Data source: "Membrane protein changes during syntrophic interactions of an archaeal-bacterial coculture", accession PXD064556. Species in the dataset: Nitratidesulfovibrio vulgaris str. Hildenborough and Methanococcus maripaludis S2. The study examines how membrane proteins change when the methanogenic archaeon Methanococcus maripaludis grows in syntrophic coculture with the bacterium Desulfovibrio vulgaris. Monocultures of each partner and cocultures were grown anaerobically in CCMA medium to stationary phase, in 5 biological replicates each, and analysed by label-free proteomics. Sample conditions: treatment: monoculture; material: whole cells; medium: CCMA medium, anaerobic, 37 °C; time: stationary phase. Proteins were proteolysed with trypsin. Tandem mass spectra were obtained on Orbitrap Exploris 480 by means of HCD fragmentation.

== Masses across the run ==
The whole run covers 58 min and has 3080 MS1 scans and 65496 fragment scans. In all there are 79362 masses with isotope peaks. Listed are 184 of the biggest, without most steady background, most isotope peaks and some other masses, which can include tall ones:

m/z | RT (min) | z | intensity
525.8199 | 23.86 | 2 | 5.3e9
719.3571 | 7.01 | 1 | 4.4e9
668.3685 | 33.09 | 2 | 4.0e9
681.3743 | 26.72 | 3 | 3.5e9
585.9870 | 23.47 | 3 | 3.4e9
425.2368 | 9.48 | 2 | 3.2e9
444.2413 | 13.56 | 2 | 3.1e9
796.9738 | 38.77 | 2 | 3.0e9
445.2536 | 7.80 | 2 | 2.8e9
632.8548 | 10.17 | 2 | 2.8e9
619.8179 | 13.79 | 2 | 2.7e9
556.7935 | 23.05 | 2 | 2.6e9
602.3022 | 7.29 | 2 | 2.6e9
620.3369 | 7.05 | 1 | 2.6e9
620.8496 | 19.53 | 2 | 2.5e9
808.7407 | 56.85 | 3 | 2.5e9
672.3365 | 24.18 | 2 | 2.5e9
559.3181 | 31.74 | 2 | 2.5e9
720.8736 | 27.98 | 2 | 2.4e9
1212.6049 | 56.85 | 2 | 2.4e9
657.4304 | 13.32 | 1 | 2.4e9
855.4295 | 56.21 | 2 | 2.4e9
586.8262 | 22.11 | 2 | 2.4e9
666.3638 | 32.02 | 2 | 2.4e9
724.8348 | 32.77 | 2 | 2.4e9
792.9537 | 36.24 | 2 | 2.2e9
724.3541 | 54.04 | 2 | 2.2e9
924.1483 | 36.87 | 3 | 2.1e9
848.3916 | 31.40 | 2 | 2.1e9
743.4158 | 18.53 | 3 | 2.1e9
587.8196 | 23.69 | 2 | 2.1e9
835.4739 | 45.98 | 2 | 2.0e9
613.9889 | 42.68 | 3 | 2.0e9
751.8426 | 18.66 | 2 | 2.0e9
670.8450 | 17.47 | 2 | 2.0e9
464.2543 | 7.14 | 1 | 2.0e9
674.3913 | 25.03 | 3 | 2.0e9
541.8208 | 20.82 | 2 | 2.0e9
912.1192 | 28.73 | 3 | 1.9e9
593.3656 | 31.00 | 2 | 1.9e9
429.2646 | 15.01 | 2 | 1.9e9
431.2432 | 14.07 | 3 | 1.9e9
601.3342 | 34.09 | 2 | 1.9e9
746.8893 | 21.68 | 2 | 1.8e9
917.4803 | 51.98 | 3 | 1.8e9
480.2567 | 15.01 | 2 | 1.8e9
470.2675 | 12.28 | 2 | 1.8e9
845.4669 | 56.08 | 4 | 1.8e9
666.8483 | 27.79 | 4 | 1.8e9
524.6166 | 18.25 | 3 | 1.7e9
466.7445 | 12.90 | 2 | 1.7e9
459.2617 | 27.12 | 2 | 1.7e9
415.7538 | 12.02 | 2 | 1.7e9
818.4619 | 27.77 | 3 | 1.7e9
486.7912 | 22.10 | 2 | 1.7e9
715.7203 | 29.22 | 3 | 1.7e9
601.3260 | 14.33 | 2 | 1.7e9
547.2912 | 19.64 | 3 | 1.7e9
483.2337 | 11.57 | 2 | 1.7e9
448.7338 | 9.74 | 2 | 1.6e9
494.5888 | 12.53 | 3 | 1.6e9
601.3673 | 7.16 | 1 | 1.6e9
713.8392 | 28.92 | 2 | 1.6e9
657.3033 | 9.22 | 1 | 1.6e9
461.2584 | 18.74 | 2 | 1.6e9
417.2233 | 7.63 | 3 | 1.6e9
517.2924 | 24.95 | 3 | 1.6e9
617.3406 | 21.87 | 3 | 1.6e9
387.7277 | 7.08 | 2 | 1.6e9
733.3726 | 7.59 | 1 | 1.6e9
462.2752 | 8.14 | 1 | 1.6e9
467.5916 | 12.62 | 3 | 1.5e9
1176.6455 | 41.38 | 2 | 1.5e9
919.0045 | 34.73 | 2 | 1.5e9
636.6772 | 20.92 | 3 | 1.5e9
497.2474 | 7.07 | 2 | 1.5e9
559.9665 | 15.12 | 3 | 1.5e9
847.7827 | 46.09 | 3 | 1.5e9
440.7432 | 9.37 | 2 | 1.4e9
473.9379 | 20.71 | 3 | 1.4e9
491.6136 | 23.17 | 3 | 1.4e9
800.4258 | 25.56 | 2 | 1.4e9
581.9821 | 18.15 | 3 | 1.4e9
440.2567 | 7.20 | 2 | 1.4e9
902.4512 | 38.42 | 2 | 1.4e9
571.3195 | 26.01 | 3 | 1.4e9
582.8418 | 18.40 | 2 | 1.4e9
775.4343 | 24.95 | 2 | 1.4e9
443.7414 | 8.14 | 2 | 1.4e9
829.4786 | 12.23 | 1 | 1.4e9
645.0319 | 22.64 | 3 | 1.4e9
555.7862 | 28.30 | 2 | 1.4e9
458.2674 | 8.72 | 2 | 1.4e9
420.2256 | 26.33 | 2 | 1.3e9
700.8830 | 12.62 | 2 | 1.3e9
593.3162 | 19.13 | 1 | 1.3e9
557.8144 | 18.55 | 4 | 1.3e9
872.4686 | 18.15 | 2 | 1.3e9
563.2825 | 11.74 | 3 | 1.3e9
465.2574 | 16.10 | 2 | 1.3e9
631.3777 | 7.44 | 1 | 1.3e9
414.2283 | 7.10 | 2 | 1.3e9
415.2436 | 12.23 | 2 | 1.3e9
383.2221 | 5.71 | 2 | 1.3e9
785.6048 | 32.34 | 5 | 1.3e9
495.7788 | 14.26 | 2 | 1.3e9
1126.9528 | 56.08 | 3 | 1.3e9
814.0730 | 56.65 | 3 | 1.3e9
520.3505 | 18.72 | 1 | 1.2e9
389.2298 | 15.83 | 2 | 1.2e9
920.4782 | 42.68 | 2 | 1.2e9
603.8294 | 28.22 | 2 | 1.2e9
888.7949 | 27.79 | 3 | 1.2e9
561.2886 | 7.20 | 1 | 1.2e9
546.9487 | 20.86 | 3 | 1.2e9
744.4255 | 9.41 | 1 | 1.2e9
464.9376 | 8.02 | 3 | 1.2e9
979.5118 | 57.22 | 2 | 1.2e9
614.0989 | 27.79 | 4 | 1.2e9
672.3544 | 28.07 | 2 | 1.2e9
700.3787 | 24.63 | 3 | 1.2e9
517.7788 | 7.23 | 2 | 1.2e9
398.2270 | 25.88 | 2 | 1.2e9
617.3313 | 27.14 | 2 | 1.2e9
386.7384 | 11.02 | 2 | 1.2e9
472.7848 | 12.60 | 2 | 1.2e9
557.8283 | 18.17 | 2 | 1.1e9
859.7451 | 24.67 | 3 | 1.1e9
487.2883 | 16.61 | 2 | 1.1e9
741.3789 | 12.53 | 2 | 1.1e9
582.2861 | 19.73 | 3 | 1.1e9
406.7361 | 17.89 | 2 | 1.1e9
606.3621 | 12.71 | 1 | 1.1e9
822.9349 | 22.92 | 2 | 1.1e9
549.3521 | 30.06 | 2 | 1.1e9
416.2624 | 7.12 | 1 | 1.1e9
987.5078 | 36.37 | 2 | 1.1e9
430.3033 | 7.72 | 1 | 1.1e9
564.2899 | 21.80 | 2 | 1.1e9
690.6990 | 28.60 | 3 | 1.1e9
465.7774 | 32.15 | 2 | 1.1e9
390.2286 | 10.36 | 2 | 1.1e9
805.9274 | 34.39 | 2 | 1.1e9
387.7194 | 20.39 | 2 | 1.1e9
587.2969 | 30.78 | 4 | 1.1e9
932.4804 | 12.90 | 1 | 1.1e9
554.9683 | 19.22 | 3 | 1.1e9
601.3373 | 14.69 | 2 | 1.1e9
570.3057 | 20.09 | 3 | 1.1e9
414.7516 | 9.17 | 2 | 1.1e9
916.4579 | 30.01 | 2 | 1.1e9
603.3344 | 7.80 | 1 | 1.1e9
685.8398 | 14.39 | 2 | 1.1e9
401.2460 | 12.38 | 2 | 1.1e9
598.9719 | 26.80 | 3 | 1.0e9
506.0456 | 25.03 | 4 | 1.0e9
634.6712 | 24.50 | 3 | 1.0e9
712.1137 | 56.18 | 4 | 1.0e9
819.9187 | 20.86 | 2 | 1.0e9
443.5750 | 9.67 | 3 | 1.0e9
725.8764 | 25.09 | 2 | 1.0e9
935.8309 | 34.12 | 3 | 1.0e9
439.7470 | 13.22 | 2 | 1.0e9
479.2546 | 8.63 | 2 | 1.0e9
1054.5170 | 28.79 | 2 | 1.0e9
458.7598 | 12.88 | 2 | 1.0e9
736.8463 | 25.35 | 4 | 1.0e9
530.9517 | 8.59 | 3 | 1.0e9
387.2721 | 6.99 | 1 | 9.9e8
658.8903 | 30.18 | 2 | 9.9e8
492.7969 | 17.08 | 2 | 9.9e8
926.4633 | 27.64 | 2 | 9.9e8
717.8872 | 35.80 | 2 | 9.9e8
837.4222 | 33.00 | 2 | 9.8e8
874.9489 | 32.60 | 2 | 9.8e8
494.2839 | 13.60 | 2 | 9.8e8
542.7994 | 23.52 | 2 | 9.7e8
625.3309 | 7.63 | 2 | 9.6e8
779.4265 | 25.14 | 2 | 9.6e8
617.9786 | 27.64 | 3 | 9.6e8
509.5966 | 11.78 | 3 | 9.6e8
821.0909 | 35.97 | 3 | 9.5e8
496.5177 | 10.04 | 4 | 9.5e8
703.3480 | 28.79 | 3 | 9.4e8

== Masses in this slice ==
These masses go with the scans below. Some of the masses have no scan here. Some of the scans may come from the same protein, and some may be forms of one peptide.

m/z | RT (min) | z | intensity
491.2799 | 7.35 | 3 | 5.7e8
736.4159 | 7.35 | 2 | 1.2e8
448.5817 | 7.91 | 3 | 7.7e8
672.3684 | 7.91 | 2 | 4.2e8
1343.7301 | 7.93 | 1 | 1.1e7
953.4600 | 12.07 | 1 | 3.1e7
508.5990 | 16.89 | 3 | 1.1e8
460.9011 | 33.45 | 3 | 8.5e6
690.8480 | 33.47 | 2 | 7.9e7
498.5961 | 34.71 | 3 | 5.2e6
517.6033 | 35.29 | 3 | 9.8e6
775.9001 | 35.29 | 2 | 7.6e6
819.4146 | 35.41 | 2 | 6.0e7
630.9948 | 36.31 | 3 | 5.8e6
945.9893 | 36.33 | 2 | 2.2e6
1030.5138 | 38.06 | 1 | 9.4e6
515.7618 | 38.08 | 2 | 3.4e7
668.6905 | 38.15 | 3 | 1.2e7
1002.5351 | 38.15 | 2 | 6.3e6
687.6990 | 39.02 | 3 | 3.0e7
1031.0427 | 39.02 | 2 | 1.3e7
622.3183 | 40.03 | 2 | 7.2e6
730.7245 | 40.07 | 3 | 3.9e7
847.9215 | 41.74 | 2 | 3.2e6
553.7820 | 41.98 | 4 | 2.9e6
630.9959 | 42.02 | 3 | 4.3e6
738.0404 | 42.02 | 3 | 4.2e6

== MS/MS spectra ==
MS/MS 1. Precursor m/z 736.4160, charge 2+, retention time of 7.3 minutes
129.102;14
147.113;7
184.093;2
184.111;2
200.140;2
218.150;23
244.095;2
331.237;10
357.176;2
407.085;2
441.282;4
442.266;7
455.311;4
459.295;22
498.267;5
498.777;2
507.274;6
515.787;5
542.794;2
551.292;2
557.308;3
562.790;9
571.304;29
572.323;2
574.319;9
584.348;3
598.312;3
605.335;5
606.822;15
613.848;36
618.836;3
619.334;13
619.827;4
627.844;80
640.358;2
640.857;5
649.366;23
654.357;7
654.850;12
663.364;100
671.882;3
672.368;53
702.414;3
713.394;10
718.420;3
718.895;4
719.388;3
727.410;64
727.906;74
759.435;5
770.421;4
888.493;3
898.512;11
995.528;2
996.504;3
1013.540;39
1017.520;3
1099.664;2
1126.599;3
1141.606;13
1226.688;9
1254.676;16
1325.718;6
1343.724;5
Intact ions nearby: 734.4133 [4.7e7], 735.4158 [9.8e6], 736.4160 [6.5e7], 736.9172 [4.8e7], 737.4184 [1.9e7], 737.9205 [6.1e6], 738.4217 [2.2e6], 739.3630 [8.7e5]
ID: KGLREEGKDQIAK (prob. 99%)
Source protein: Tetrahydromethanopterin S-methyltransferase subunit H (mtrH, Q6LWY7)
Fragment matches:
129.102,y1-H2O+
147.113,y1+
200.140,y2-H2O+
218.150,y2+
244.095,int(DQ)
331.237,y3+
357.176,int(DQI)
441.282,y4-H2O+
442.266,y4-NH3+
455.311,b4+
459.295,y4+
498.267,b9-H2O++
507.274,b9++
562.790,b10-NH3++
571.304,b10++
574.319,y5+
584.348,b5+
618.836,b11-H2O++
619.334,b11-NH3++
627.844,b11++
654.357,b12-H2O++
654.850,b12-NH3++
663.364,b12++
672.368,y12++
702.414,y6+
713.394,b6+
727.410,precursor-H2O++
727.906,precursor-NH3++
759.435,y7+
770.421,b7+
888.493,y8+
898.512,b8+
995.528,b9-H2O+
996.504,b9-NH3+
1013.540,b9+
1017.520,y9+
1141.606,b10+
1226.688,a11+
1254.676,b11+
1325.718,b12+
1343.724,y12+

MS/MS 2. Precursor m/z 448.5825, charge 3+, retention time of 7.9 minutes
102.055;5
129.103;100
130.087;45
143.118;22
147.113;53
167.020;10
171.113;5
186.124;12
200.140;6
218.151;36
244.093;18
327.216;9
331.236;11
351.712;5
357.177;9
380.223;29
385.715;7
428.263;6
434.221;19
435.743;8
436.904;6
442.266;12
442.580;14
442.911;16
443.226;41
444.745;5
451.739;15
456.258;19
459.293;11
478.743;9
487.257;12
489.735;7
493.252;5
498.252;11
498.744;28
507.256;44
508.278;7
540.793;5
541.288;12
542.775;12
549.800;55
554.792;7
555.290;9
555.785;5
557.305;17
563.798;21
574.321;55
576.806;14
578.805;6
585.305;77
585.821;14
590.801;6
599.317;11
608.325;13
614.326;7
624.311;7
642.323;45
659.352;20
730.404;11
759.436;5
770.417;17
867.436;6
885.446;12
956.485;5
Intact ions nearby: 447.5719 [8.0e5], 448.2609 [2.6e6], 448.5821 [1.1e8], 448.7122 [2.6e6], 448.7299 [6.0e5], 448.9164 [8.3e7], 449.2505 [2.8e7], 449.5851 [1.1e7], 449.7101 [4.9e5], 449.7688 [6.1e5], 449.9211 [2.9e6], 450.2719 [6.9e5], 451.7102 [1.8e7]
Relative to scan 1, this peptide measures about 128.09 Da lighter. Shared peaks include that scan's y1+, y2+, y3+, y4+, y5+ and y7+. Moved by the same mass: scan 1's b4+ to 327.216 (b3+ here), b5+ to 456.258 (b4+ here), b6+ to 585.305 (b5+ here), b7+ to 642.323 (b6+ here), b8+ to 770.417 (b7+ here).
ID: GLREEGKDQIAK (prob. 99%)
Source protein: Tetrahydromethanopterin S-methyltransferase subunit H (mtrH, Q6LWY7)
Fragment matches:
102.055,imm E
129.103,y1-H2O+
130.087,y1-NH3+
143.118,a2+
147.113,y1+
171.113,b2+
186.124,int(GK)
200.140,y2-H2O+
218.151,y2+
244.093,int(DQ)
327.216,b3+
331.236,y3+
351.712,y6++
357.177,int(DQI)
380.223,y7++
385.715,b7++
428.263,a4+
434.221,b8-H2O++
435.743,y8-H2O++
442.266,y4-NH3+
442.580,precursor-H2O+++
442.911,precursor-NH3+++
443.226,b8++
444.745,y8++
456.258,b4+
459.293,y4+
498.252,b9-H2O++
498.744,b9-NH3++
507.256,b9++
554.792,b10-H2O++
555.290,b10-NH3++
557.305,a5+
563.798,b10++
574.321,y5+
578.805,y10-NH3++
585.305,b5+
590.801,b11-NH3++
599.317,b11++
614.326,a6+
624.311,b6-H2O+
642.323,b6+
759.436,y7+
770.417,b7+
867.436,b8-H2O+
885.446,b8+

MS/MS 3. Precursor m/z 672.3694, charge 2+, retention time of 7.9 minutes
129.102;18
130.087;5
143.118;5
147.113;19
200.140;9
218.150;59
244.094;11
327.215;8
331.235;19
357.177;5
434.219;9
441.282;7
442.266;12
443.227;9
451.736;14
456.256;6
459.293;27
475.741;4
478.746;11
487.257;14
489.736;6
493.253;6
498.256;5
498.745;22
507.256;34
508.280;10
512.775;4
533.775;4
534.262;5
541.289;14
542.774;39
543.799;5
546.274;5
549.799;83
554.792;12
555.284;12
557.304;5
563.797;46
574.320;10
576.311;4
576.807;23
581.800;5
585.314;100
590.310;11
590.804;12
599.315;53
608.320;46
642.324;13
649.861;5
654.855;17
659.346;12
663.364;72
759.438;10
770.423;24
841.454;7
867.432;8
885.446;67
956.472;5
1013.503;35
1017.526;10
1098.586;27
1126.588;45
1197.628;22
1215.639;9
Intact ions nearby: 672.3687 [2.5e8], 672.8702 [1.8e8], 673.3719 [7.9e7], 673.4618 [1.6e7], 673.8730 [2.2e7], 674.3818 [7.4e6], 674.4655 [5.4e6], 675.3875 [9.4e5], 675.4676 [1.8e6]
The same neutral mass as scan 2, in a different charge state and at about the same time. Recurring here: that scan's b10++, b11++, y1+, y2+, y3+, y4+, y5+ and y7+.
ID: GLREEGKDQIAK (prob. 99%)
Source protein: Tetrahydromethanopterin S-methyltransferase subunit H (mtrH, Q6LWY7)
Fragment matches:
129.102,y1-H2O+
130.087,y1-NH3+
143.118,a2+
147.113,y1+
200.140,y2-H2O+
218.150,y2+
244.094,int(DQ)
327.215,b3+
331.235,y3+
357.177,int(DQI)
434.219,b8-H2O++
441.282,y4-H2O+
442.266,y4-NH3+
443.227,b8++
456.256,b4+
459.293,y4+
498.256,b9-H2O++
498.745,b9-NH3++
507.256,b9++
554.792,b10-H2O++
555.284,b10-NH3++
563.797,b10++
574.320,y5+
590.310,b11-H2O++
590.804,b11-NH3++
599.315,b11++
642.324,b6+
663.364,precursor-H2O++
759.438,y7+
770.423,b7+
867.432,b8-H2O+
885.446,b8+
1013.503,b9+
1017.526,y9+
1098.586,a10+
1126.588,b10+
1197.628,b11+

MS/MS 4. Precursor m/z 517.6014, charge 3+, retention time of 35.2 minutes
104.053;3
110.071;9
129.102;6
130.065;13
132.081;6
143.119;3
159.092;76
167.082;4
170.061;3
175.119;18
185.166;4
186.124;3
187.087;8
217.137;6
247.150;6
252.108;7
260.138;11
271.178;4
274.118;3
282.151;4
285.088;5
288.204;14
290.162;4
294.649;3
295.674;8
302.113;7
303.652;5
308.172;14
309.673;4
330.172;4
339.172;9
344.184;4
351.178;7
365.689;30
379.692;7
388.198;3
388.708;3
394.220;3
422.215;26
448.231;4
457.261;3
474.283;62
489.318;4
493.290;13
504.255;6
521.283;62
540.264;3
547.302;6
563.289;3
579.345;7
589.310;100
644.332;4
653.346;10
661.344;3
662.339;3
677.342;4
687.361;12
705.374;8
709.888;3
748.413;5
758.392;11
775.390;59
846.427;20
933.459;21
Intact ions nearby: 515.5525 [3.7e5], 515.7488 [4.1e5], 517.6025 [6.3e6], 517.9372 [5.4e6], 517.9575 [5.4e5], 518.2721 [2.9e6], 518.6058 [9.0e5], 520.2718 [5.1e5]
ID: GIHNVPSAWDWLR (prob. 99%)
Source protein: Tetrahydromethanopterin S-methyltransferase subunit H (mtrH, Q6LWY7)
Fragment matches:
110.071,imm H
143.119,a2+
159.092,imm W
175.119,y1+
252.108,int(HN)
271.178,y2-NH3+
274.118,int(WD-CO)
288.204,y2+
290.162,b3-H2O+
302.113,int(WD)
308.172,b3+
309.673,b6++
344.184,b7-H2O++
351.178,int(HNV)
388.198,y5++
388.708,b8++
394.220,a4+
422.215,b4+
448.231,int(HNVP)
457.261,y3-NH3+
474.283,y3+
493.290,a5+
504.255,b5-NH3+
521.283,b5+
589.310,y4+
687.361,b7-H2O+
705.374,b7+
758.392,b8-H2O+
775.390,y5+
846.427,y6+
933.459,y7+

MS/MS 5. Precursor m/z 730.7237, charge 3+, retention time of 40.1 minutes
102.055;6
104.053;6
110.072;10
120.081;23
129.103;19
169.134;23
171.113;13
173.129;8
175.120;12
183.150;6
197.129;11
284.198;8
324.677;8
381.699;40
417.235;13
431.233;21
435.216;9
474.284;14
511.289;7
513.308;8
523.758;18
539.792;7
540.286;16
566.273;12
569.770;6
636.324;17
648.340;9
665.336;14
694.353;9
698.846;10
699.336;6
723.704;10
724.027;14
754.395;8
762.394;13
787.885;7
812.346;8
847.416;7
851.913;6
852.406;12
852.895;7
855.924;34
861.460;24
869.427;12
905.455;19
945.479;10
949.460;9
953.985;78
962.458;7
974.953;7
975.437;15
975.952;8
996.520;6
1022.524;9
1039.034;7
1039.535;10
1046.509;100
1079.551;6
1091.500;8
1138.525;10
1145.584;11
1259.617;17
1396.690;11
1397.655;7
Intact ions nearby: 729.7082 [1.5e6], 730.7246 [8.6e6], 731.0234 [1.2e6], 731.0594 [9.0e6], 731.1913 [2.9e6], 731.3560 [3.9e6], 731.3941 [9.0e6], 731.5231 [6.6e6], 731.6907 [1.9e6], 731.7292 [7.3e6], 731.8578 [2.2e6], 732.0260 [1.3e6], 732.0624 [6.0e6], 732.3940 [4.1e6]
ID: LGLPVGSGIHNVPSAW[+15.9949]DWLR (prob. 70%)
Source protein: Tetrahydromethanopterin S-methyltransferase subunit H (mtrH, Q6LWY7), if the peptide is right
Fragment matches:
110.072,imm H
169.134,int(PV-CO)
171.113,b2+
175.120,y1+
197.129,int(PV)
284.198,b3+
474.284,y3+
511.289,int(PVGSGI)
523.758,y8++
636.324,y17+++
698.846,y11++
847.416,y15-NH3++
855.924,y15++
905.455,y16++
945.479,y17-NH3++
949.460,y7+
953.985,y17++
1039.034,y19++
1039.535,y19++ 13C
1046.509,y8+
1145.584,y9+
1259.617,y10+
1396.690,y11+

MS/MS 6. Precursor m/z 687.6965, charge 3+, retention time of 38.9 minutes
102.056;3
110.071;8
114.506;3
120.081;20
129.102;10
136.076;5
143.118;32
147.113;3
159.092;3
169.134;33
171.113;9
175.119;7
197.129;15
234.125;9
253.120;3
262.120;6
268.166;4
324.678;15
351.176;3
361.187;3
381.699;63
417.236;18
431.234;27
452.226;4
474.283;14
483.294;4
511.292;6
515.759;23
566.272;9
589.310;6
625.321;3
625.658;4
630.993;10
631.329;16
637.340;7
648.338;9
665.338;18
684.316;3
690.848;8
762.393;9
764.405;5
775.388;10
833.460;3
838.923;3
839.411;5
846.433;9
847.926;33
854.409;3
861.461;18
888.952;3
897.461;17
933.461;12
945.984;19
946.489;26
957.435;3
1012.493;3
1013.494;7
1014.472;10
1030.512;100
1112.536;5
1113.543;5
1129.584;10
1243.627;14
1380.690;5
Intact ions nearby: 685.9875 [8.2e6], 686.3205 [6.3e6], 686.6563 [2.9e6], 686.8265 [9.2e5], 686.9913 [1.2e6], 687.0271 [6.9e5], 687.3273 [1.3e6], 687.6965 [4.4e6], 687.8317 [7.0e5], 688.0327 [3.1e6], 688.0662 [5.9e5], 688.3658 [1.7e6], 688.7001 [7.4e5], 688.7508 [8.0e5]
Against scan 4, the neutral mass is about 510.29 Da heavier. Shared peaks include scan 4's y1+, y3+, y4+, y5+, y6+ and y7+.
ID: GLPVGSGIHNVPSAWDWLR (prob. 99%)
Source protein: Tetrahydromethanopterin S-methyltransferase subunit H (mtrH, Q6LWY7)
Fragment matches:
110.071,imm H
143.118,a2+
159.092,imm W
169.134,int(PV-CO)
171.113,b2+
175.119,y1+
197.129,int(PV)
268.166,b3+
351.176,int(HNV)
474.283,y3+
483.294,a6+
511.292,b6+
515.759,y8++
589.310,y4+
630.993,y17+++
631.329,y17+++ 13C
690.848,y11++
775.388,y5+
838.923,y15-H2O++
839.411,y15-NH3++
846.433,y6+
847.926,y15++
888.952,y16-NH3++
897.461,y16++
933.461,y7+
945.984,y17++
946.489,y17++ 13C
1012.493,y8-H2O+
1013.494,y8-NH3+
1030.512,y8+
1129.584,y9+
1243.627,y10+
1380.690,y11+

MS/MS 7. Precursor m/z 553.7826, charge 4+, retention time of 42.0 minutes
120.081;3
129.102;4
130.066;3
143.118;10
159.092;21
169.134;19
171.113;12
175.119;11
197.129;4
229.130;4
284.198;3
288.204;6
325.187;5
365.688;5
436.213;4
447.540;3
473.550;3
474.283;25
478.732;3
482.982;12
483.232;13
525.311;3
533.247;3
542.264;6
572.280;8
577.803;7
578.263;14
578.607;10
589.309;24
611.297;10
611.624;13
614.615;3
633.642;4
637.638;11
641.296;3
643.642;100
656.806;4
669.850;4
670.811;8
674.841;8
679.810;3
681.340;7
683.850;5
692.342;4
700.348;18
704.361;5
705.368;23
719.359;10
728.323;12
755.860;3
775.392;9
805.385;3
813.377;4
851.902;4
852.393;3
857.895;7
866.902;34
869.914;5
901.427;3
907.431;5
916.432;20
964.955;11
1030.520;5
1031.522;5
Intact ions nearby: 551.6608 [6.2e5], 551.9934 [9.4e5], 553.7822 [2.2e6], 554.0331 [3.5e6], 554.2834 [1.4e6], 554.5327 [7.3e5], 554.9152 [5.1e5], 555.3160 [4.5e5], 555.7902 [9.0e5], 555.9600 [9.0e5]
ID: unidentified

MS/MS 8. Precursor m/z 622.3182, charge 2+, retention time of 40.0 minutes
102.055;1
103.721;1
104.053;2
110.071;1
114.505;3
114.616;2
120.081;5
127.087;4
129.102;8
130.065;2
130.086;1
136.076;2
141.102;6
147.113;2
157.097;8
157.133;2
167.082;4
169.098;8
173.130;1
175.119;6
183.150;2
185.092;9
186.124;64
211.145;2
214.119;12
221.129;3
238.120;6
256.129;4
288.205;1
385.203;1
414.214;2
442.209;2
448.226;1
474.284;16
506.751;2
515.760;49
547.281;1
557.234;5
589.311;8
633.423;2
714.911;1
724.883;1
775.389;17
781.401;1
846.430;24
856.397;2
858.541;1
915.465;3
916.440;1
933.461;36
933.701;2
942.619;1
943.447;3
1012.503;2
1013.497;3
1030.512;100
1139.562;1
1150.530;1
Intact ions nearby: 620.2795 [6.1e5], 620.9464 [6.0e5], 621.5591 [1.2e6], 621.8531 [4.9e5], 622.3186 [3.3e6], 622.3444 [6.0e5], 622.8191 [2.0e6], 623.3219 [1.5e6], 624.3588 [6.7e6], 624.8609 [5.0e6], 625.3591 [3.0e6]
Relative to scan 4, the neutral mass is about 307.16 Da lighter. Shared peaks include scan 4's y1+, y2+, y3+, y4+, y5+, y6+ and y7+. Moved by the same mass: that scan's b5+ to 214.119 (b2+ here).
ID: NVPSAWDWLR (prob. 99%)
Source protein: Tetrahydromethanopterin S-methyltransferase subunit H (mtrH, Q6LWY7)
Fragment matches:
157.097,int(PS-CO)
167.082,int(PS-H2O)
175.119,y1+
185.092,int(PS)
186.124,a2+
214.119,b2+
238.120,int(PSA-H2O)
256.129,int(PSA)
288.205,y2+
442.209,int(PSAW)
474.284,y3+
506.751,y8-H2O++
515.760,y8++
557.234,int(PSAWD)
589.311,y4+
775.389,y5+
846.430,y6+
916.440,y7-NH3+
933.461,y7+
1012.503,y8-H2O+
1013.497,y8-H2O+ 13C
1030.512,y8+

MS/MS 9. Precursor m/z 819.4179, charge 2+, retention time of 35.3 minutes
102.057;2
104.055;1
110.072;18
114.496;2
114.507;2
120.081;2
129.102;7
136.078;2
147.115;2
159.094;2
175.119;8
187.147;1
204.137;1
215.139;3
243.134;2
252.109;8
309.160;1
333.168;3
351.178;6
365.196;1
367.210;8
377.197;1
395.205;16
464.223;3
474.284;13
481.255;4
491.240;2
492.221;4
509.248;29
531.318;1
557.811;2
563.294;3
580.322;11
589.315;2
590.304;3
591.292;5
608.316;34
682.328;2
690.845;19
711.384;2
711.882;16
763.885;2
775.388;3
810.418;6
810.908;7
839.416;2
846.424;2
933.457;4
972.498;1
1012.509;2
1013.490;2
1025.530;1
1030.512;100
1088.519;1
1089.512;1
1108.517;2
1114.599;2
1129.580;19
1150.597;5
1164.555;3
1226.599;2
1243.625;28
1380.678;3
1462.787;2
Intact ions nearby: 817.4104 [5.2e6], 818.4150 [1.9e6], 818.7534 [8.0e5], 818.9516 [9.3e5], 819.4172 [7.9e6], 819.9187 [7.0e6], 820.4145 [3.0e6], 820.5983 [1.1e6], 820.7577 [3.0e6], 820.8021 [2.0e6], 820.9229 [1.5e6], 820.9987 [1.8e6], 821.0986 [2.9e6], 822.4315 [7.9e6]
Relative to scan 4, this peptide measures about 87.04 Da heavier. Recurring here: scan 4's y1+, y3+, y4+, y5+, y6+ and y7+. Shifted by that mass: scan 4's b3+ to 395.205 (b4+ here), b4+ to 509.248 (b5+ here), b5+ to 608.316 (b6+ here).
ID: SGIHNVPSAWDWLR (prob. 99%)
Source protein: Tetrahydromethanopterin S-methyltransferase subunit H (mtrH, Q6LWY7)
Fragment matches:
110.072,imm H
159.094,imm W
175.119,y1+
252.109,int(HN)
351.178,int(HNV)
365.196,int(IHN)
367.210,a4+
377.197,b4-H2O+
395.205,b4+
474.284,y3+
481.255,a5+
491.240,b5-H2O+
492.221,b5-NH3+
509.248,b5+
580.322,a6+
589.315,y4+
590.304,b6-H2O+
591.292,b6-NH3+
608.316,b6+
682.328,y11-NH3++
690.845,y11++
775.388,y5+
810.908,precursor-NH3++
846.424,y6+
933.457,y7+
1012.509,y8-H2O+
1013.490,y8-NH3+
1030.512,y8+
1129.580,y9+
1164.555,b11+
1226.599,y10-NH3+
1243.625,y10+
1380.678,y11+

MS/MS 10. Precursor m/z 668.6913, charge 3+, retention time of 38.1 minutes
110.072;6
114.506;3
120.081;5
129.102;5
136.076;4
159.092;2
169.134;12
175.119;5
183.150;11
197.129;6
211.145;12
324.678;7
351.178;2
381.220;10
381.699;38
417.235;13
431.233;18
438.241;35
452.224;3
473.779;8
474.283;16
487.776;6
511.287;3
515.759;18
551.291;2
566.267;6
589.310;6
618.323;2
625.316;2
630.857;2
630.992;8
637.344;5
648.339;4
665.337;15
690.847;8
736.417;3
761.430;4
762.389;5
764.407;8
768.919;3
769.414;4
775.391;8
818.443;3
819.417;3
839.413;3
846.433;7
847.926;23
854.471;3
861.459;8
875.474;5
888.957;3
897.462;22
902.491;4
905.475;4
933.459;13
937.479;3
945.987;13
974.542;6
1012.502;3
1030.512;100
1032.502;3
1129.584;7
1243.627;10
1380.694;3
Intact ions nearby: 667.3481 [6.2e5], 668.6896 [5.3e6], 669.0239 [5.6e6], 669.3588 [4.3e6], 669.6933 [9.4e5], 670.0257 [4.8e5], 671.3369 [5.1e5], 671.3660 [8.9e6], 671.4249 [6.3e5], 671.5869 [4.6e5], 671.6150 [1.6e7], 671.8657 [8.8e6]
Compared with scan 6, the neutral mass is about 57.02 Da lighter. The peaks in common include scan 6's y9+, y10+, y11+, y11++, y15++, y16++, y17++ and y17+++. Moved by the same mass: scan 6's b3+ to 211.145 (b2+ here).
ID: LPVGSGIHNVPSAWDWLR (prob. 99%)
Source protein: Tetrahydromethanopterin S-methyltransferase subunit H (mtrH, Q6LWY7)
Fragment matches:
110.072,imm H
159.092,imm W
169.134,int(PV-CO)
175.119,y1+
183.150,a2+
197.129,int(PV)
211.145,b2+
351.178,int(HNV)
381.220,b8++
438.241,b9++
474.283,y3+
487.776,b10++
511.287,b6+
515.759,y8++
589.310,y4+
630.992,y17+++
690.847,y11++
761.430,b8+
775.391,y5+
819.417,y14++
839.413,y15-NH3++
846.433,y6+
847.926,y15++
875.474,b9+
897.462,y16++
933.459,y7+
937.479,y17-NH3++
945.987,y17++
974.542,b10+
1012.502,y8-H2O+
1030.512,y8+
1129.584,y9+
1243.627,y10+
1380.694,y11+

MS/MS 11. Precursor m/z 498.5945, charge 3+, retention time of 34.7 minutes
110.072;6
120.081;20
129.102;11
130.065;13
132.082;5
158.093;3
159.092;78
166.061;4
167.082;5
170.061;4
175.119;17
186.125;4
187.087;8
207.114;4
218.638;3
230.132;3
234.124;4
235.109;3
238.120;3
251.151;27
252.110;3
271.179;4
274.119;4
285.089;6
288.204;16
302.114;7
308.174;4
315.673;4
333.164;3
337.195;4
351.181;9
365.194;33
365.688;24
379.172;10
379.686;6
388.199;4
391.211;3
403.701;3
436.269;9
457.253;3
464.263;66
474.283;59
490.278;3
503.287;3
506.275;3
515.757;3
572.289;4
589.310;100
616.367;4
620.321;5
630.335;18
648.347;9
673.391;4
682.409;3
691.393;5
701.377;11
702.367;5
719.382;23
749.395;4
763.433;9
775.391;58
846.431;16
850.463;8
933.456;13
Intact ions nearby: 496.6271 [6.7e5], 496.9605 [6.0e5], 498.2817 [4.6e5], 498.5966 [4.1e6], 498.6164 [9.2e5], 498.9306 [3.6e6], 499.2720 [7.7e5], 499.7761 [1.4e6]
Against scan 4, this peptide measures about 57.02 Da lighter. The peaks in common include scan 4's y1+, y2+, y3+, y4+, y5+, y5++, y6+ and y7+. Moved by the same mass: scan 4's b3+ to 251.151 (b2+ here), b4+ to 365.194 (b3+ here), b5+ to 464.263 (b4+ here), b7+ to 648.347 (b6+ here).
ID: IHNVPSAWDWLR (prob. 99%)
Source protein: Tetrahydromethanopterin S-methyltransferase subunit H (mtrH, Q6LWY7)
Fragment matches:
110.072,imm H
158.093,y1-NH3+
159.092,imm W
175.119,y1+
251.151,b2+
252.110,int(HN)
271.179,y2-NH3+
274.119,int(WD-CO)
288.204,y2+
302.114,int(WD)
315.673,b6-H2O++
337.195,a3+
351.181,int(HNV)
365.194,b3+
379.686,y5-NH3++
388.199,y5++
436.269,a4+
457.253,y3-NH3+
464.263,b4+
474.283,y3+
515.757,y8++
572.289,y4-NH3+
589.310,y4+
630.335,b6-H2O+
648.347,b6+
691.393,a7+
701.377,b7-H2O+
719.382,b7+
775.391,y5+
846.431,y6+
933.456,y7+

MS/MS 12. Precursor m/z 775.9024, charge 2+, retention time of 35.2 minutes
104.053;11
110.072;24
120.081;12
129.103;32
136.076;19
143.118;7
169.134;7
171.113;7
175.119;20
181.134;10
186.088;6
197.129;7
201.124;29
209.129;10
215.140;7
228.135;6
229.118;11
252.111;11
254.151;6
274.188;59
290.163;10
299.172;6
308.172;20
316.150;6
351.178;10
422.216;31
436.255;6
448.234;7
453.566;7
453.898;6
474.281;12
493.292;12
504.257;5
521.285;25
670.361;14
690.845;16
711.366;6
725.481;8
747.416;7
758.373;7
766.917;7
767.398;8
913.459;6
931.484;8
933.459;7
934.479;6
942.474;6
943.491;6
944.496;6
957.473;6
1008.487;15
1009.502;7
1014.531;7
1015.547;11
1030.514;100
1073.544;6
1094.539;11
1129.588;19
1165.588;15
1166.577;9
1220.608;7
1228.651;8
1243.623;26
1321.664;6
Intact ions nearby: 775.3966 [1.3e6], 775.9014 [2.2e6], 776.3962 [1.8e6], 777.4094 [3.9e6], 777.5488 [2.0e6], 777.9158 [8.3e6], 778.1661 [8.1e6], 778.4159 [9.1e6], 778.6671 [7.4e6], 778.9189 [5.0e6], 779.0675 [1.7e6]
Same neutral mass as scan 4, in a different charge state and at about the same time. Recurring here: that scan's b3+, b4+, b5+, y1+, y3+ and y7+.
ID: GIHNVPSAWDWLR (prob. 99%)
Source protein: Tetrahydromethanopterin S-methyltransferase subunit H (mtrH, Q6LWY7)
Fragment matches:
110.072,imm H
143.118,a2+
169.134,int(VP-CO)
171.113,b2+
175.119,y1+
197.129,int(VP)
252.111,int(HN)
290.163,b3-H2O+
308.172,b3+
351.178,int(HNV)
422.216,b4+
448.234,int(HNVP)
474.281,y3+
493.292,a5+
504.257,b5-NH3+
521.285,b5+
690.845,y11++
933.459,y7+
1030.514,y8+
1129.588,y9+
1243.623,y10+

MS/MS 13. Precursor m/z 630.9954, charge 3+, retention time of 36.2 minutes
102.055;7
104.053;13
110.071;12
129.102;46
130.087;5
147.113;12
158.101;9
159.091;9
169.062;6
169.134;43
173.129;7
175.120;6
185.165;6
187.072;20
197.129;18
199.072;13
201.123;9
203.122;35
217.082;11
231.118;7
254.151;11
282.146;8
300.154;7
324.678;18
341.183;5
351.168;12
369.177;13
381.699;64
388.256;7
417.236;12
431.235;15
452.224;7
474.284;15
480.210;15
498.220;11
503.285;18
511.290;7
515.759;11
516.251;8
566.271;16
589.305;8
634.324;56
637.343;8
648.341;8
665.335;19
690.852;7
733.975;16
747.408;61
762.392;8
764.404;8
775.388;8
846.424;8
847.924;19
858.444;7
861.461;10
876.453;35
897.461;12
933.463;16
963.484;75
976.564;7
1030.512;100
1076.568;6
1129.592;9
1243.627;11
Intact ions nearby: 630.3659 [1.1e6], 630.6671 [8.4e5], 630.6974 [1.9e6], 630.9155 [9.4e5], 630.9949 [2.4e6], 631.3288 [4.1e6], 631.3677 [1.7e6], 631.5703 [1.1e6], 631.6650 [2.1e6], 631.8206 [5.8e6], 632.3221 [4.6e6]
Relative to scan 10, the neutral mass is about 113.09 Da lighter. Recurring here: that scan's y7+, y8+, y8++, y9+, y10+, y11++, y15++ and y16++. Shifted by that mass, divided by the ion's charge: scan 10's b8+ to 648.341 (b7+ here), b8++ to 324.678 (b7++ here), b9+ to 762.392 (b8+ here), b9++ to 381.699 (b8++ here), b10+ to 861.461 (b9+ here).
ID: PVGSGIHNVPSAWDWLR (prob. 99%)
Source protein: Tetrahydromethanopterin S-methyltransferase subunit H (mtrH, Q6LWY7)
Fragment matches:
110.071,imm H
159.091,imm W
169.134,a2+
175.120,y1+
197.129,b2+
254.151,b3+
324.678,b7++
341.183,b4+
381.699,b8++
431.235,b9++
474.284,y3+
511.290,b6+
515.759,y8++
589.305,y4+
648.341,b7+
690.852,y11++
762.392,b8+
775.388,y5+
846.424,y6+
847.924,y15++
861.461,b9+
897.461,y16++
933.463,y7+
1030.512,y8+
1129.592,y9+
1243.627,y10+

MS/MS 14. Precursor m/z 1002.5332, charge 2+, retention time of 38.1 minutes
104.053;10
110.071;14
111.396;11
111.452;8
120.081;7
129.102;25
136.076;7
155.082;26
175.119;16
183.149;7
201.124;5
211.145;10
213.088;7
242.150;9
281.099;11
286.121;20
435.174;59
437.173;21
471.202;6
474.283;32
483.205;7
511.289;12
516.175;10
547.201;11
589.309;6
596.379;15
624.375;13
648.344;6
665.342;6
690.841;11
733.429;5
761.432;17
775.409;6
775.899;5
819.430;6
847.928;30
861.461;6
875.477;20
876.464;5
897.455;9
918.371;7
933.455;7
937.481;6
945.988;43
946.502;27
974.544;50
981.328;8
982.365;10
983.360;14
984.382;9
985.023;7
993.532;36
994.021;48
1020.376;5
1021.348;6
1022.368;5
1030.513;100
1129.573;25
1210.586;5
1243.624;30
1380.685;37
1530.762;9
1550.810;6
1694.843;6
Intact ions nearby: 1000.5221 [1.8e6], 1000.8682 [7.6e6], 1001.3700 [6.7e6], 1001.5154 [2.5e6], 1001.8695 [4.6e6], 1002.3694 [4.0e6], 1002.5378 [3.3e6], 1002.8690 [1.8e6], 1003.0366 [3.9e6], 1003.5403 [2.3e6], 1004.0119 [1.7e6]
The same neutral mass as scan 10, at another charge and at about the same time. Recurring here: that scan's y8+, y9+, y10+, y11+, y11++, y15++, y16++ and y17++.
ID: LPVGSGIHNVPSAWDWLR (prob. 99%)
Source protein: Tetrahydromethanopterin S-methyltransferase subunit H (mtrH, Q6LWY7)
Fragment matches:
110.071,imm H
175.119,y1+
183.149,a2+
211.145,b2+
474.283,y3+
511.289,b6+
589.309,y4+
596.379,a7+
624.375,b7+
690.841,y11++
761.432,b8+
775.899,y13++
847.928,y15++
875.477,b9+
897.455,y16++
933.455,y7+
937.481,y17-NH3++
945.988,y17++
974.544,b10+
993.532,precursor-H2O++
994.021,precursor-NH3++
1030.513,y8+
1129.573,y9+
1243.624,y10+
1380.685,y11+
1530.762,b15+
1694.843,y15+

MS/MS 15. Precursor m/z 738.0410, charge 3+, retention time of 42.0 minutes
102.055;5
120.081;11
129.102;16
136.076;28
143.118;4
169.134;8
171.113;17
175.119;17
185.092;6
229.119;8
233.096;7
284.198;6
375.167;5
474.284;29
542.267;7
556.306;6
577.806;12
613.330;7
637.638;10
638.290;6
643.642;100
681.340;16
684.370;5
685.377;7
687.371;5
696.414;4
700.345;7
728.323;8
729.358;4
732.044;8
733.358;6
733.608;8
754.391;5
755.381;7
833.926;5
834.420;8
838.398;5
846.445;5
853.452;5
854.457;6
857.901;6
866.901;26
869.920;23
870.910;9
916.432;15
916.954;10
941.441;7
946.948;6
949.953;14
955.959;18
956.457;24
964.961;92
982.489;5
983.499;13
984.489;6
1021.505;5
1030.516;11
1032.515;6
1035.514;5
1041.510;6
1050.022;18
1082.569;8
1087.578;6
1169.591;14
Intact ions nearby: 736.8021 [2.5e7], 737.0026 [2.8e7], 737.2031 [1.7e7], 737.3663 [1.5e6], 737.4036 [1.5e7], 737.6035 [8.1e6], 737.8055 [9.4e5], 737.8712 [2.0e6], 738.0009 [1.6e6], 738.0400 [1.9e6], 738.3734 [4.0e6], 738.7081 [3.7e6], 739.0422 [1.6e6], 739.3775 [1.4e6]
ID: unknown

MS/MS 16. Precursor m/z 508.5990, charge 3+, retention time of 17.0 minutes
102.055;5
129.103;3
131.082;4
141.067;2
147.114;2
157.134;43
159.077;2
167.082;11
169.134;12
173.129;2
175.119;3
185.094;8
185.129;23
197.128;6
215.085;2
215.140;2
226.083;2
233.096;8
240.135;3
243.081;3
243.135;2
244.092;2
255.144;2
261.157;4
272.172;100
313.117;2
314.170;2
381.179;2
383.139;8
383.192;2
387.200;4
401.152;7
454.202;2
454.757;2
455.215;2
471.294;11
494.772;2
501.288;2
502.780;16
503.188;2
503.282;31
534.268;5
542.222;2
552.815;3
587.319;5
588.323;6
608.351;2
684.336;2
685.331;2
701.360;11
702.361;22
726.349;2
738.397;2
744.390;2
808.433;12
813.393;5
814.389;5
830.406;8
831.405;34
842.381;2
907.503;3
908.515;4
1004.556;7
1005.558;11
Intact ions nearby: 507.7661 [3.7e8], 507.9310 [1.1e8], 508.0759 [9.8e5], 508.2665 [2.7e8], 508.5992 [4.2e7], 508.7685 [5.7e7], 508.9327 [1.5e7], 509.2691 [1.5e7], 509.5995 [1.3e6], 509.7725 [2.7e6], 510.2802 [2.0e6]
ID: EMGTVPVAEHPLNK selected as M+2 (prob. 99%)
Source protein: Tetrahydromethanopterin S-methyltransferase subunit H (mtrH, Q6LWY7)
Fragment matches:
102.055,a1+
129.103,y1-H2O+
131.082,y2++
147.114,y1+
233.096,a2+
243.081,b2-H2O+
261.157,y2+
401.152,b4-H2O+
471.294,y4+
502.780,y9++
503.282,y9++ 13C
608.351,y5+
808.433,y7+
907.503,y8+
1004.556,y9+
1005.558,y9+ 13C

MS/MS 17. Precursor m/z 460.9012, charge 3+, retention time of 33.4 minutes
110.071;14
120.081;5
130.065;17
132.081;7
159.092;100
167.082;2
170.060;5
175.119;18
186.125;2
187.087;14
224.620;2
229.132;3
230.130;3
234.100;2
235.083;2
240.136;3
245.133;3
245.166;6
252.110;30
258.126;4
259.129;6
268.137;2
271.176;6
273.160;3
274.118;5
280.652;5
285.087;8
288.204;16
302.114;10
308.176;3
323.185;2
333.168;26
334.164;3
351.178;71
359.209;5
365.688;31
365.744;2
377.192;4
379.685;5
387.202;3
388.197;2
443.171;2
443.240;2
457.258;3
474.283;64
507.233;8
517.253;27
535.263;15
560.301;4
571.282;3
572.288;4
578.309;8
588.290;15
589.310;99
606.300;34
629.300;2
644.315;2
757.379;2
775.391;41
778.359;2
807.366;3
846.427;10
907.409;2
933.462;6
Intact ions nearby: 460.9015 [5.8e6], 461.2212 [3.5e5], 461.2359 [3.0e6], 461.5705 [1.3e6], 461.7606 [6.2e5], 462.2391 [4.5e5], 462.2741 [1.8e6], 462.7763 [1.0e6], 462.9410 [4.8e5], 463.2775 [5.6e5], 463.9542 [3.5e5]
Against scan 11, the neutral mass is about 113.08 Da lighter. Shared peaks include scan 11's y1+, y2+, y3+, y4+, y5+, y5++, y6+ and y7+. Moved by the same mass: that scan's b3+ to 252.110 (b2+ here), b4+ to 351.178 (b3+ here), b6+ to 535.263 (b5+ here), b7+ to 606.300 (b6+ here).
ID: HNVPSAWDWLR (prob. 99%)
Source protein: Tetrahydromethanopterin S-methyltransferase subunit H (mtrH, Q6LWY7)
Fragment matches:
110.071,imm H
159.092,imm W
175.119,y1+
224.620,b4++
229.132,y3-NH3++
230.130,int(AW-CO)
234.100,b2-H2O+
235.083,b2-NH3+
252.110,b2+
258.126,int(AW)
259.129,b5-H2O++
268.137,b5++
271.176,y2-NH3+
274.118,int(WD-CO)
288.204,y2+
302.114,int(WD)
323.185,a3+
333.168,b3-H2O+
351.178,b3+
379.685,y5-NH3++
388.197,y5++
457.258,y3-NH3+
474.283,y3+
517.253,b5-H2O+
535.263,b5+
572.288,y4-NH3+
578.309,a6+
588.290,b6-H2O+
589.310,y4+
606.300,b6+
757.379,y5-H2O+
775.391,y5+
846.427,y6+
907.409,b8+
933.462,y7+

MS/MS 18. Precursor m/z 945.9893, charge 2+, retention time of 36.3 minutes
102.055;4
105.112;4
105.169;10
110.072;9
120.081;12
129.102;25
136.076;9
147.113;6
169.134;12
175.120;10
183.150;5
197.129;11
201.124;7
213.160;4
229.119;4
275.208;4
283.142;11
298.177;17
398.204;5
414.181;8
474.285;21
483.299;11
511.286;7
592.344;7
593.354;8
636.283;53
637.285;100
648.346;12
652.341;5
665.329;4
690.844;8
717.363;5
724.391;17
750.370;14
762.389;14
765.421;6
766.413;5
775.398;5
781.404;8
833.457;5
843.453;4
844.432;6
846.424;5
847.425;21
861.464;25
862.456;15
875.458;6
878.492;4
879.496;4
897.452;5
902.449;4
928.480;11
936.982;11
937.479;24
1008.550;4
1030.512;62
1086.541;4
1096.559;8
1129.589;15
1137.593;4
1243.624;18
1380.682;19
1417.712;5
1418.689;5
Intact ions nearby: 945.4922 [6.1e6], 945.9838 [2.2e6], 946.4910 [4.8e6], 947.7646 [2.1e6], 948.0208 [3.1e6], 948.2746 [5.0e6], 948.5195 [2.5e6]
Same neutral mass as scan 13, at another charge and at about the same time. The peaks in common include scan 13's y3+, y5+, y6+, y8+, y9+, y10+, y11++ and y16++.
ID: PVGSGIHNVPSAWDWLR (prob. 99%)
Source protein: Tetrahydromethanopterin S-methyltransferase subunit H (mtrH, Q6LWY7)
Fragment matches:
110.072,imm H
169.134,a2+
175.120,y1+
197.129,b2+
398.204,b5+
474.285,y3+
511.286,b6+
648.346,b7+
690.844,y11++
762.389,b8+
775.398,y5+
843.453,b9-H2O+
844.432,b9-NH3+
846.424,y6+
861.464,b9+
897.452,y16++
936.982,precursor-H2O++
937.479,precursor-NH3++
1030.512,y8+
1129.589,y9+
1243.624,y10+
1380.682,y11+
1417.712,b14+

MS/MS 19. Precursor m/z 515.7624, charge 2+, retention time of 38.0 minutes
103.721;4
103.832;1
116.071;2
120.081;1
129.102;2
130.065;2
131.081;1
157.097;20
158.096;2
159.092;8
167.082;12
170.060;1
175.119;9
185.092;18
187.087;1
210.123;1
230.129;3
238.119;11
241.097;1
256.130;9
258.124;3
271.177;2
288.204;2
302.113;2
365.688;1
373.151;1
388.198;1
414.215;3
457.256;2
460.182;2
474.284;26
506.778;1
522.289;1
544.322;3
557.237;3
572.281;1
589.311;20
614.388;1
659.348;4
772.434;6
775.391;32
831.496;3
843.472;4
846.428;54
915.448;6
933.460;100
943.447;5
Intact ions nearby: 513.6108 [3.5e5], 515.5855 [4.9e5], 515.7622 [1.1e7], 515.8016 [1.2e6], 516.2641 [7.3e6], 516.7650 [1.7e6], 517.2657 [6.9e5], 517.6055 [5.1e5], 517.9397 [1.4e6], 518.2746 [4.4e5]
Relative to scan 8, the neutral mass is about 213.11 Da lighter. Shared peaks include scan 8's y1+, y2+, y3+, y4+, y5+, y6+ and y7+.
ID: PSAWDWLR (prob. 99%)
Source protein: Tetrahydromethanopterin S-methyltransferase subunit H (mtrH, Q6LWY7)
Fragment matches:
157.097,a2+
159.092,imm W
167.082,b2-H2O+
175.119,y1+
185.092,b2+
230.129,int(AW-CO)
238.119,b3-H2O+
256.130,b3+
258.124,int(AW)
271.177,y2-NH3+
288.204,y2+
302.113,int(WD)
373.151,int(AWD)
388.198,y5++
457.256,y3-NH3+
460.182,int(SAWD)
474.284,y3+
557.237,b5+
572.281,y4-NH3+
589.311,y4+
775.391,y5+
846.428,y6+
915.448,y7-H2O+
933.460,y7+

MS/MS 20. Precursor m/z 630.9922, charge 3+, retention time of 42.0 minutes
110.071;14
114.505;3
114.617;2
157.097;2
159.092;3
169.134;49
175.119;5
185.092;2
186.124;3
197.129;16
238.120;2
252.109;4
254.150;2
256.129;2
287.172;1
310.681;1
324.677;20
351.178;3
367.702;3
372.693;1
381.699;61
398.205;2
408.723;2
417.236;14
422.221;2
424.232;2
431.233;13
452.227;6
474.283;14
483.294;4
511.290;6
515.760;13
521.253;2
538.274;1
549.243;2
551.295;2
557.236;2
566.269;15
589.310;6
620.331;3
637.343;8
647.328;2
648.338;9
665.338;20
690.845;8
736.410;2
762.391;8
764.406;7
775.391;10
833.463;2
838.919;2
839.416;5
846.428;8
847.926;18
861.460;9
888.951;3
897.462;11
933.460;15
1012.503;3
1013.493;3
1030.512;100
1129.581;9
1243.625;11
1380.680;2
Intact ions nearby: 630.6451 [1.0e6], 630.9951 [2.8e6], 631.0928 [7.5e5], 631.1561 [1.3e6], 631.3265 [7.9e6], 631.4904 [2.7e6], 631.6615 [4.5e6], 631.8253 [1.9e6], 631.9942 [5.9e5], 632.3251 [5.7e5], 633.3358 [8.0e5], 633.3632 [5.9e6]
Same neutral mass as scan 18, in a different charge state, but 6 min later. Shared peaks include that scan's y5+, y6+, y8+, y9+, y10+, y11+, y11++ and y16++.
ID: PVGSGIHNVPSAWDWLR (prob. 99%)
Source protein: Tetrahydromethanopterin S-methyltransferase subunit H (mtrH, Q6LWY7)
Fragment matches:
110.071,imm H
157.097,int(VG)
159.092,imm W
169.134,a2+
175.119,y1+
185.092,int(PS)
197.129,b2+
238.120,int(PSA-H2O)
252.109,int(HN)
254.150,b3+
256.129,int(PSA)
324.677,b7++
351.178,int(HNV)
372.693,b8-H2O++
381.699,b8++
398.205,b5+
431.233,b9++
474.283,y3+
483.294,a6+
511.290,b6+
515.760,y8++
557.236,int(PSAWD)
589.310,y4+
690.845,y11++
762.391,b8+
775.391,y5+
833.463,a9+
838.919,y15-H2O++
839.416,y15-NH3++
846.428,y6+
847.926,y15++
861.460,b9+
888.951,y16-NH3++
897.462,y16++
933.460,y7+
1012.503,y8-H2O+
1013.493,y8-NH3+
1030.512,y8+
1129.581,y9+
1243.625,y10+
1380.680,y11+

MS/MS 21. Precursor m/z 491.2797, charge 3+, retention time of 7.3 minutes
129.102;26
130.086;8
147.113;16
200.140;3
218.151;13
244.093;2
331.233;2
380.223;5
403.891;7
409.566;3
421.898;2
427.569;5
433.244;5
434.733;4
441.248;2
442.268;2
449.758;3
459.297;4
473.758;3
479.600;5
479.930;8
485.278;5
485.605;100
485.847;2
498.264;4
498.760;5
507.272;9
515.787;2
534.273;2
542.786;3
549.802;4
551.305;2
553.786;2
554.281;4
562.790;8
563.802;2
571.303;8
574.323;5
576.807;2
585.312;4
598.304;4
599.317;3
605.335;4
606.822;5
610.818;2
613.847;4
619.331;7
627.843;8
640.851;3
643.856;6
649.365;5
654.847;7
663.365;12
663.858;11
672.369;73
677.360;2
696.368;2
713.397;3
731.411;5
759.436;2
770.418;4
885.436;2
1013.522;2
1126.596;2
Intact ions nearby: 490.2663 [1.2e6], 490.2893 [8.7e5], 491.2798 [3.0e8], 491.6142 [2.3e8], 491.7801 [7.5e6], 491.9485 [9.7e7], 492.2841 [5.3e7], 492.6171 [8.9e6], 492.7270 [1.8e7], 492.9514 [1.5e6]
The same neutral mass as scan 1, at another charge and at about the same time. Shared peaks include that scan's b12++, y1+, y2+, y3+, y4+, y5+, y7+ and y12++.
ID: KGLREEGKDQIAK (prob. 99%)
Source protein: Tetrahydromethanopterin S-methyltransferase subunit H (mtrH, Q6LWY7)
Fragment matches:
129.102,y1-H2O+
130.086,y1-NH3+
147.113,y1+
200.140,y2-H2O+
218.151,y2+
244.093,int(DQ)
331.233,y3+
380.223,y7++
441.248,b8-NH3++
442.268,y4-NH3+
449.758,b8++
459.297,y4+
485.278,precursor-H2O+++
485.605,precursor-NH3+++
498.264,b9-H2O++
498.760,b9-NH3++
507.272,b9++
562.790,b10-NH3++
571.303,b10++
574.323,y5+
619.331,b11-NH3++
627.843,b11++
643.856,y11++
654.847,b12-NH3++
663.365,b12++
663.858,y12-NH3++
672.369,y12++
696.368,b6-NH3+
713.397,b6+
759.436,y7+
770.418,b7+

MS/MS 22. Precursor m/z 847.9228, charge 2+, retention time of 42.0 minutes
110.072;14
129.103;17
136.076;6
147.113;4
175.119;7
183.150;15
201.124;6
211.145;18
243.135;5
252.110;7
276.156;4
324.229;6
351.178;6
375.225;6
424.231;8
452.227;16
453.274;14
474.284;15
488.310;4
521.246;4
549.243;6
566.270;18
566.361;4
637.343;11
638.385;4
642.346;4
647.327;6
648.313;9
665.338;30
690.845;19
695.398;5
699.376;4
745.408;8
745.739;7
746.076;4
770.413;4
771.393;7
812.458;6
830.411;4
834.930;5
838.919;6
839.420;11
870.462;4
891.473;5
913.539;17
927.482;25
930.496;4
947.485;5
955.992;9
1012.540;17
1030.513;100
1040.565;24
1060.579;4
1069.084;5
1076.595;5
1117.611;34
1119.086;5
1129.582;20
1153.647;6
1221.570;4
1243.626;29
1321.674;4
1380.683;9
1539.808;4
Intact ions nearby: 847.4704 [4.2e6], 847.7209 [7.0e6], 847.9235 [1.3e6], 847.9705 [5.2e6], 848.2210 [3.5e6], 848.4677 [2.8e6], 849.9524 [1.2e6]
Against scan 9, the neutral mass is about 57.01 Da heavier. The peaks in common include that scan's y1+, y3+, y8+, y9+, y10+, y11+ and y11++. Shifted by that mass: that scan's b5+ to 566.270 (b6+ here), b6+ to 665.338 (b7+ here), b11+ to 1221.570 (b12+ here).
ID: GSGIHNVPSAWDWLR (prob. 90%)
Source protein: Tetrahydromethanopterin S-methyltransferase subunit H (mtrH, Q6LWY7)
Fragment matches:
110.072,imm H
175.119,y1+
252.110,int(HN)
351.178,int(HNV)
424.231,a5+
452.227,b5+
474.284,y3+
549.243,b6-NH3+
566.270,b6+
637.343,a7+
647.327,b7-H2O+
648.313,b7-NH3+
665.338,b7+
690.845,y11++
838.919,precursor-H2O++
839.420,precursor-NH3++
1030.513,y8+
1129.582,y9+
1221.570,b12+
1243.626,y10+
1380.683,y11+

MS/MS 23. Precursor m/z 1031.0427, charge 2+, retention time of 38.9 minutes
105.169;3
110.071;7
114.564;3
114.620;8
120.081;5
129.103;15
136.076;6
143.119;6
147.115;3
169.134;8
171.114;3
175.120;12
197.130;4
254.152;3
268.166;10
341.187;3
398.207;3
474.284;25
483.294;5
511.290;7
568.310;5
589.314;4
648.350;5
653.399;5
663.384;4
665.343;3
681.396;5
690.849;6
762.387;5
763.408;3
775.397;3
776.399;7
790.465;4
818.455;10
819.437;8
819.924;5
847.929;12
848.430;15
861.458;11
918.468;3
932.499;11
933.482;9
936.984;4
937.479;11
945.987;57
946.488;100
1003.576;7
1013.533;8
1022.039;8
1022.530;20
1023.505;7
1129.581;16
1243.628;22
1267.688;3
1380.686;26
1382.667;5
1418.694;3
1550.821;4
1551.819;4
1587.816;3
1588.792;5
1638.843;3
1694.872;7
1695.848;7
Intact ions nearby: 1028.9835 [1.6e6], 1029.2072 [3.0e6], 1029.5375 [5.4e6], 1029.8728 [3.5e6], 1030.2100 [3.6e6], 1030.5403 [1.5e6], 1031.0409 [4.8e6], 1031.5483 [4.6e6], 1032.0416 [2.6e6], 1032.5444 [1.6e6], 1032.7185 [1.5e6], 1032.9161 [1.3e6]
The same neutral mass as scan 6, in a different charge state and at about the same time. Shared peaks include scan 6's y4+, y5+, y9+, y10+, y11+, y11++, y15++ and y17++.
ID: GLPVGSGIHNVPSAWDWLR (prob. 99%)
Source protein: Tetrahydromethanopterin S-methyltransferase subunit H (mtrH, Q6LWY7)
Fragment matches:
110.071,imm H
143.119,a2+
169.134,int(PV-CO)
171.114,b2+
175.120,y1+
197.130,int(PV)
254.152,int(PVG)
268.166,b3+
398.207,int(NVPS)
474.284,y3+
483.294,a6+
511.290,b6+
568.310,b7+
589.314,y4+
653.399,a8+
663.384,b8-H2O+
681.396,b8+
690.849,y11++
775.397,y5+
790.465,a9+
818.455,b9+
847.929,y15++
848.430,y15++ 13C
932.499,b10+
936.984,y17-H2O++
937.479,y17-NH3++
945.987,y17++
946.488,y17++ 13C
1022.039,precursor-H2O++
1022.530,precursor-NH3++
1129.581,y9+
1243.628,y10+
1380.686,y11+

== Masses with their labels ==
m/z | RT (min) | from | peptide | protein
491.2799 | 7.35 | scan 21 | KGLREEGKDQIAK | mtrH
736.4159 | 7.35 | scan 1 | KGLREEGKDQIAK | mtrH
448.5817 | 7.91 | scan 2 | GLREEGKDQIAK | mtrH
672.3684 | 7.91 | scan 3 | GLREEGKDQIAK | mtrH
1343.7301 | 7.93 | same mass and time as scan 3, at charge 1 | GLREEGKDQIAK | mtrH
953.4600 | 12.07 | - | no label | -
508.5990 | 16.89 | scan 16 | EMGTVPVAEHPLNK selected as M+2 | mtrH
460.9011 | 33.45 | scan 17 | HNVPSAWDWLR | mtrH
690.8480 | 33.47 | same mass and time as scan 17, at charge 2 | HNVPSAWDWLR | mtrH
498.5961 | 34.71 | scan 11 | IHNVPSAWDWLR | mtrH
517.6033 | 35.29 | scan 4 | GIHNVPSAWDWLR | mtrH
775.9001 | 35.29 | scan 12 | GIHNVPSAWDWLR | mtrH
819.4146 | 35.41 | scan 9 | SGIHNVPSAWDWLR | mtrH
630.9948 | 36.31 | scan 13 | PVGSGIHNVPSAWDWLR | mtrH
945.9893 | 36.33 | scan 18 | PVGSGIHNVPSAWDWLR | mtrH
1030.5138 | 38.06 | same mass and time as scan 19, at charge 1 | PSAWDWLR | mtrH
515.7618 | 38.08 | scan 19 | PSAWDWLR | mtrH
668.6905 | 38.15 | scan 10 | LPVGSGIHNVPSAWDWLR | mtrH
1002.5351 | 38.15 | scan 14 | LPVGSGIHNVPSAWDWLR | mtrH
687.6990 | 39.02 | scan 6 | GLPVGSGIHNVPSAWDWLR | mtrH
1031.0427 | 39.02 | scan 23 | GLPVGSGIHNVPSAWDWLR | mtrH
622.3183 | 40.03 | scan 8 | NVPSAWDWLR | mtrH
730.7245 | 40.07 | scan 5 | LGLPVGSGIHNVPSAW[+15.9949]DWLR (uncertain) | mtrH, if the peptide is right
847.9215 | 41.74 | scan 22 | GSGIHNVPSAWDWLR | mtrH
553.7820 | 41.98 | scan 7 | no label | -
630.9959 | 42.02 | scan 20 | PVGSGIHNVPSAWDWLR | mtrH
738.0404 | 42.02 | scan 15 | no label | -

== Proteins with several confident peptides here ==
- Scans 1, 2, 3, 4, 6, 8, 9, 10, 11, 12, 13, 14, 16, 17, 18, 19, 20, 21, 22 and 23: 13 peptides of Tetrahydromethanopterin S-methyltransferase subunit H (mtrH, Q6LWY7). These scans cover residues 220-238, 242-254 and 304-317 of its 319 residues. Scan 5 may belong here too.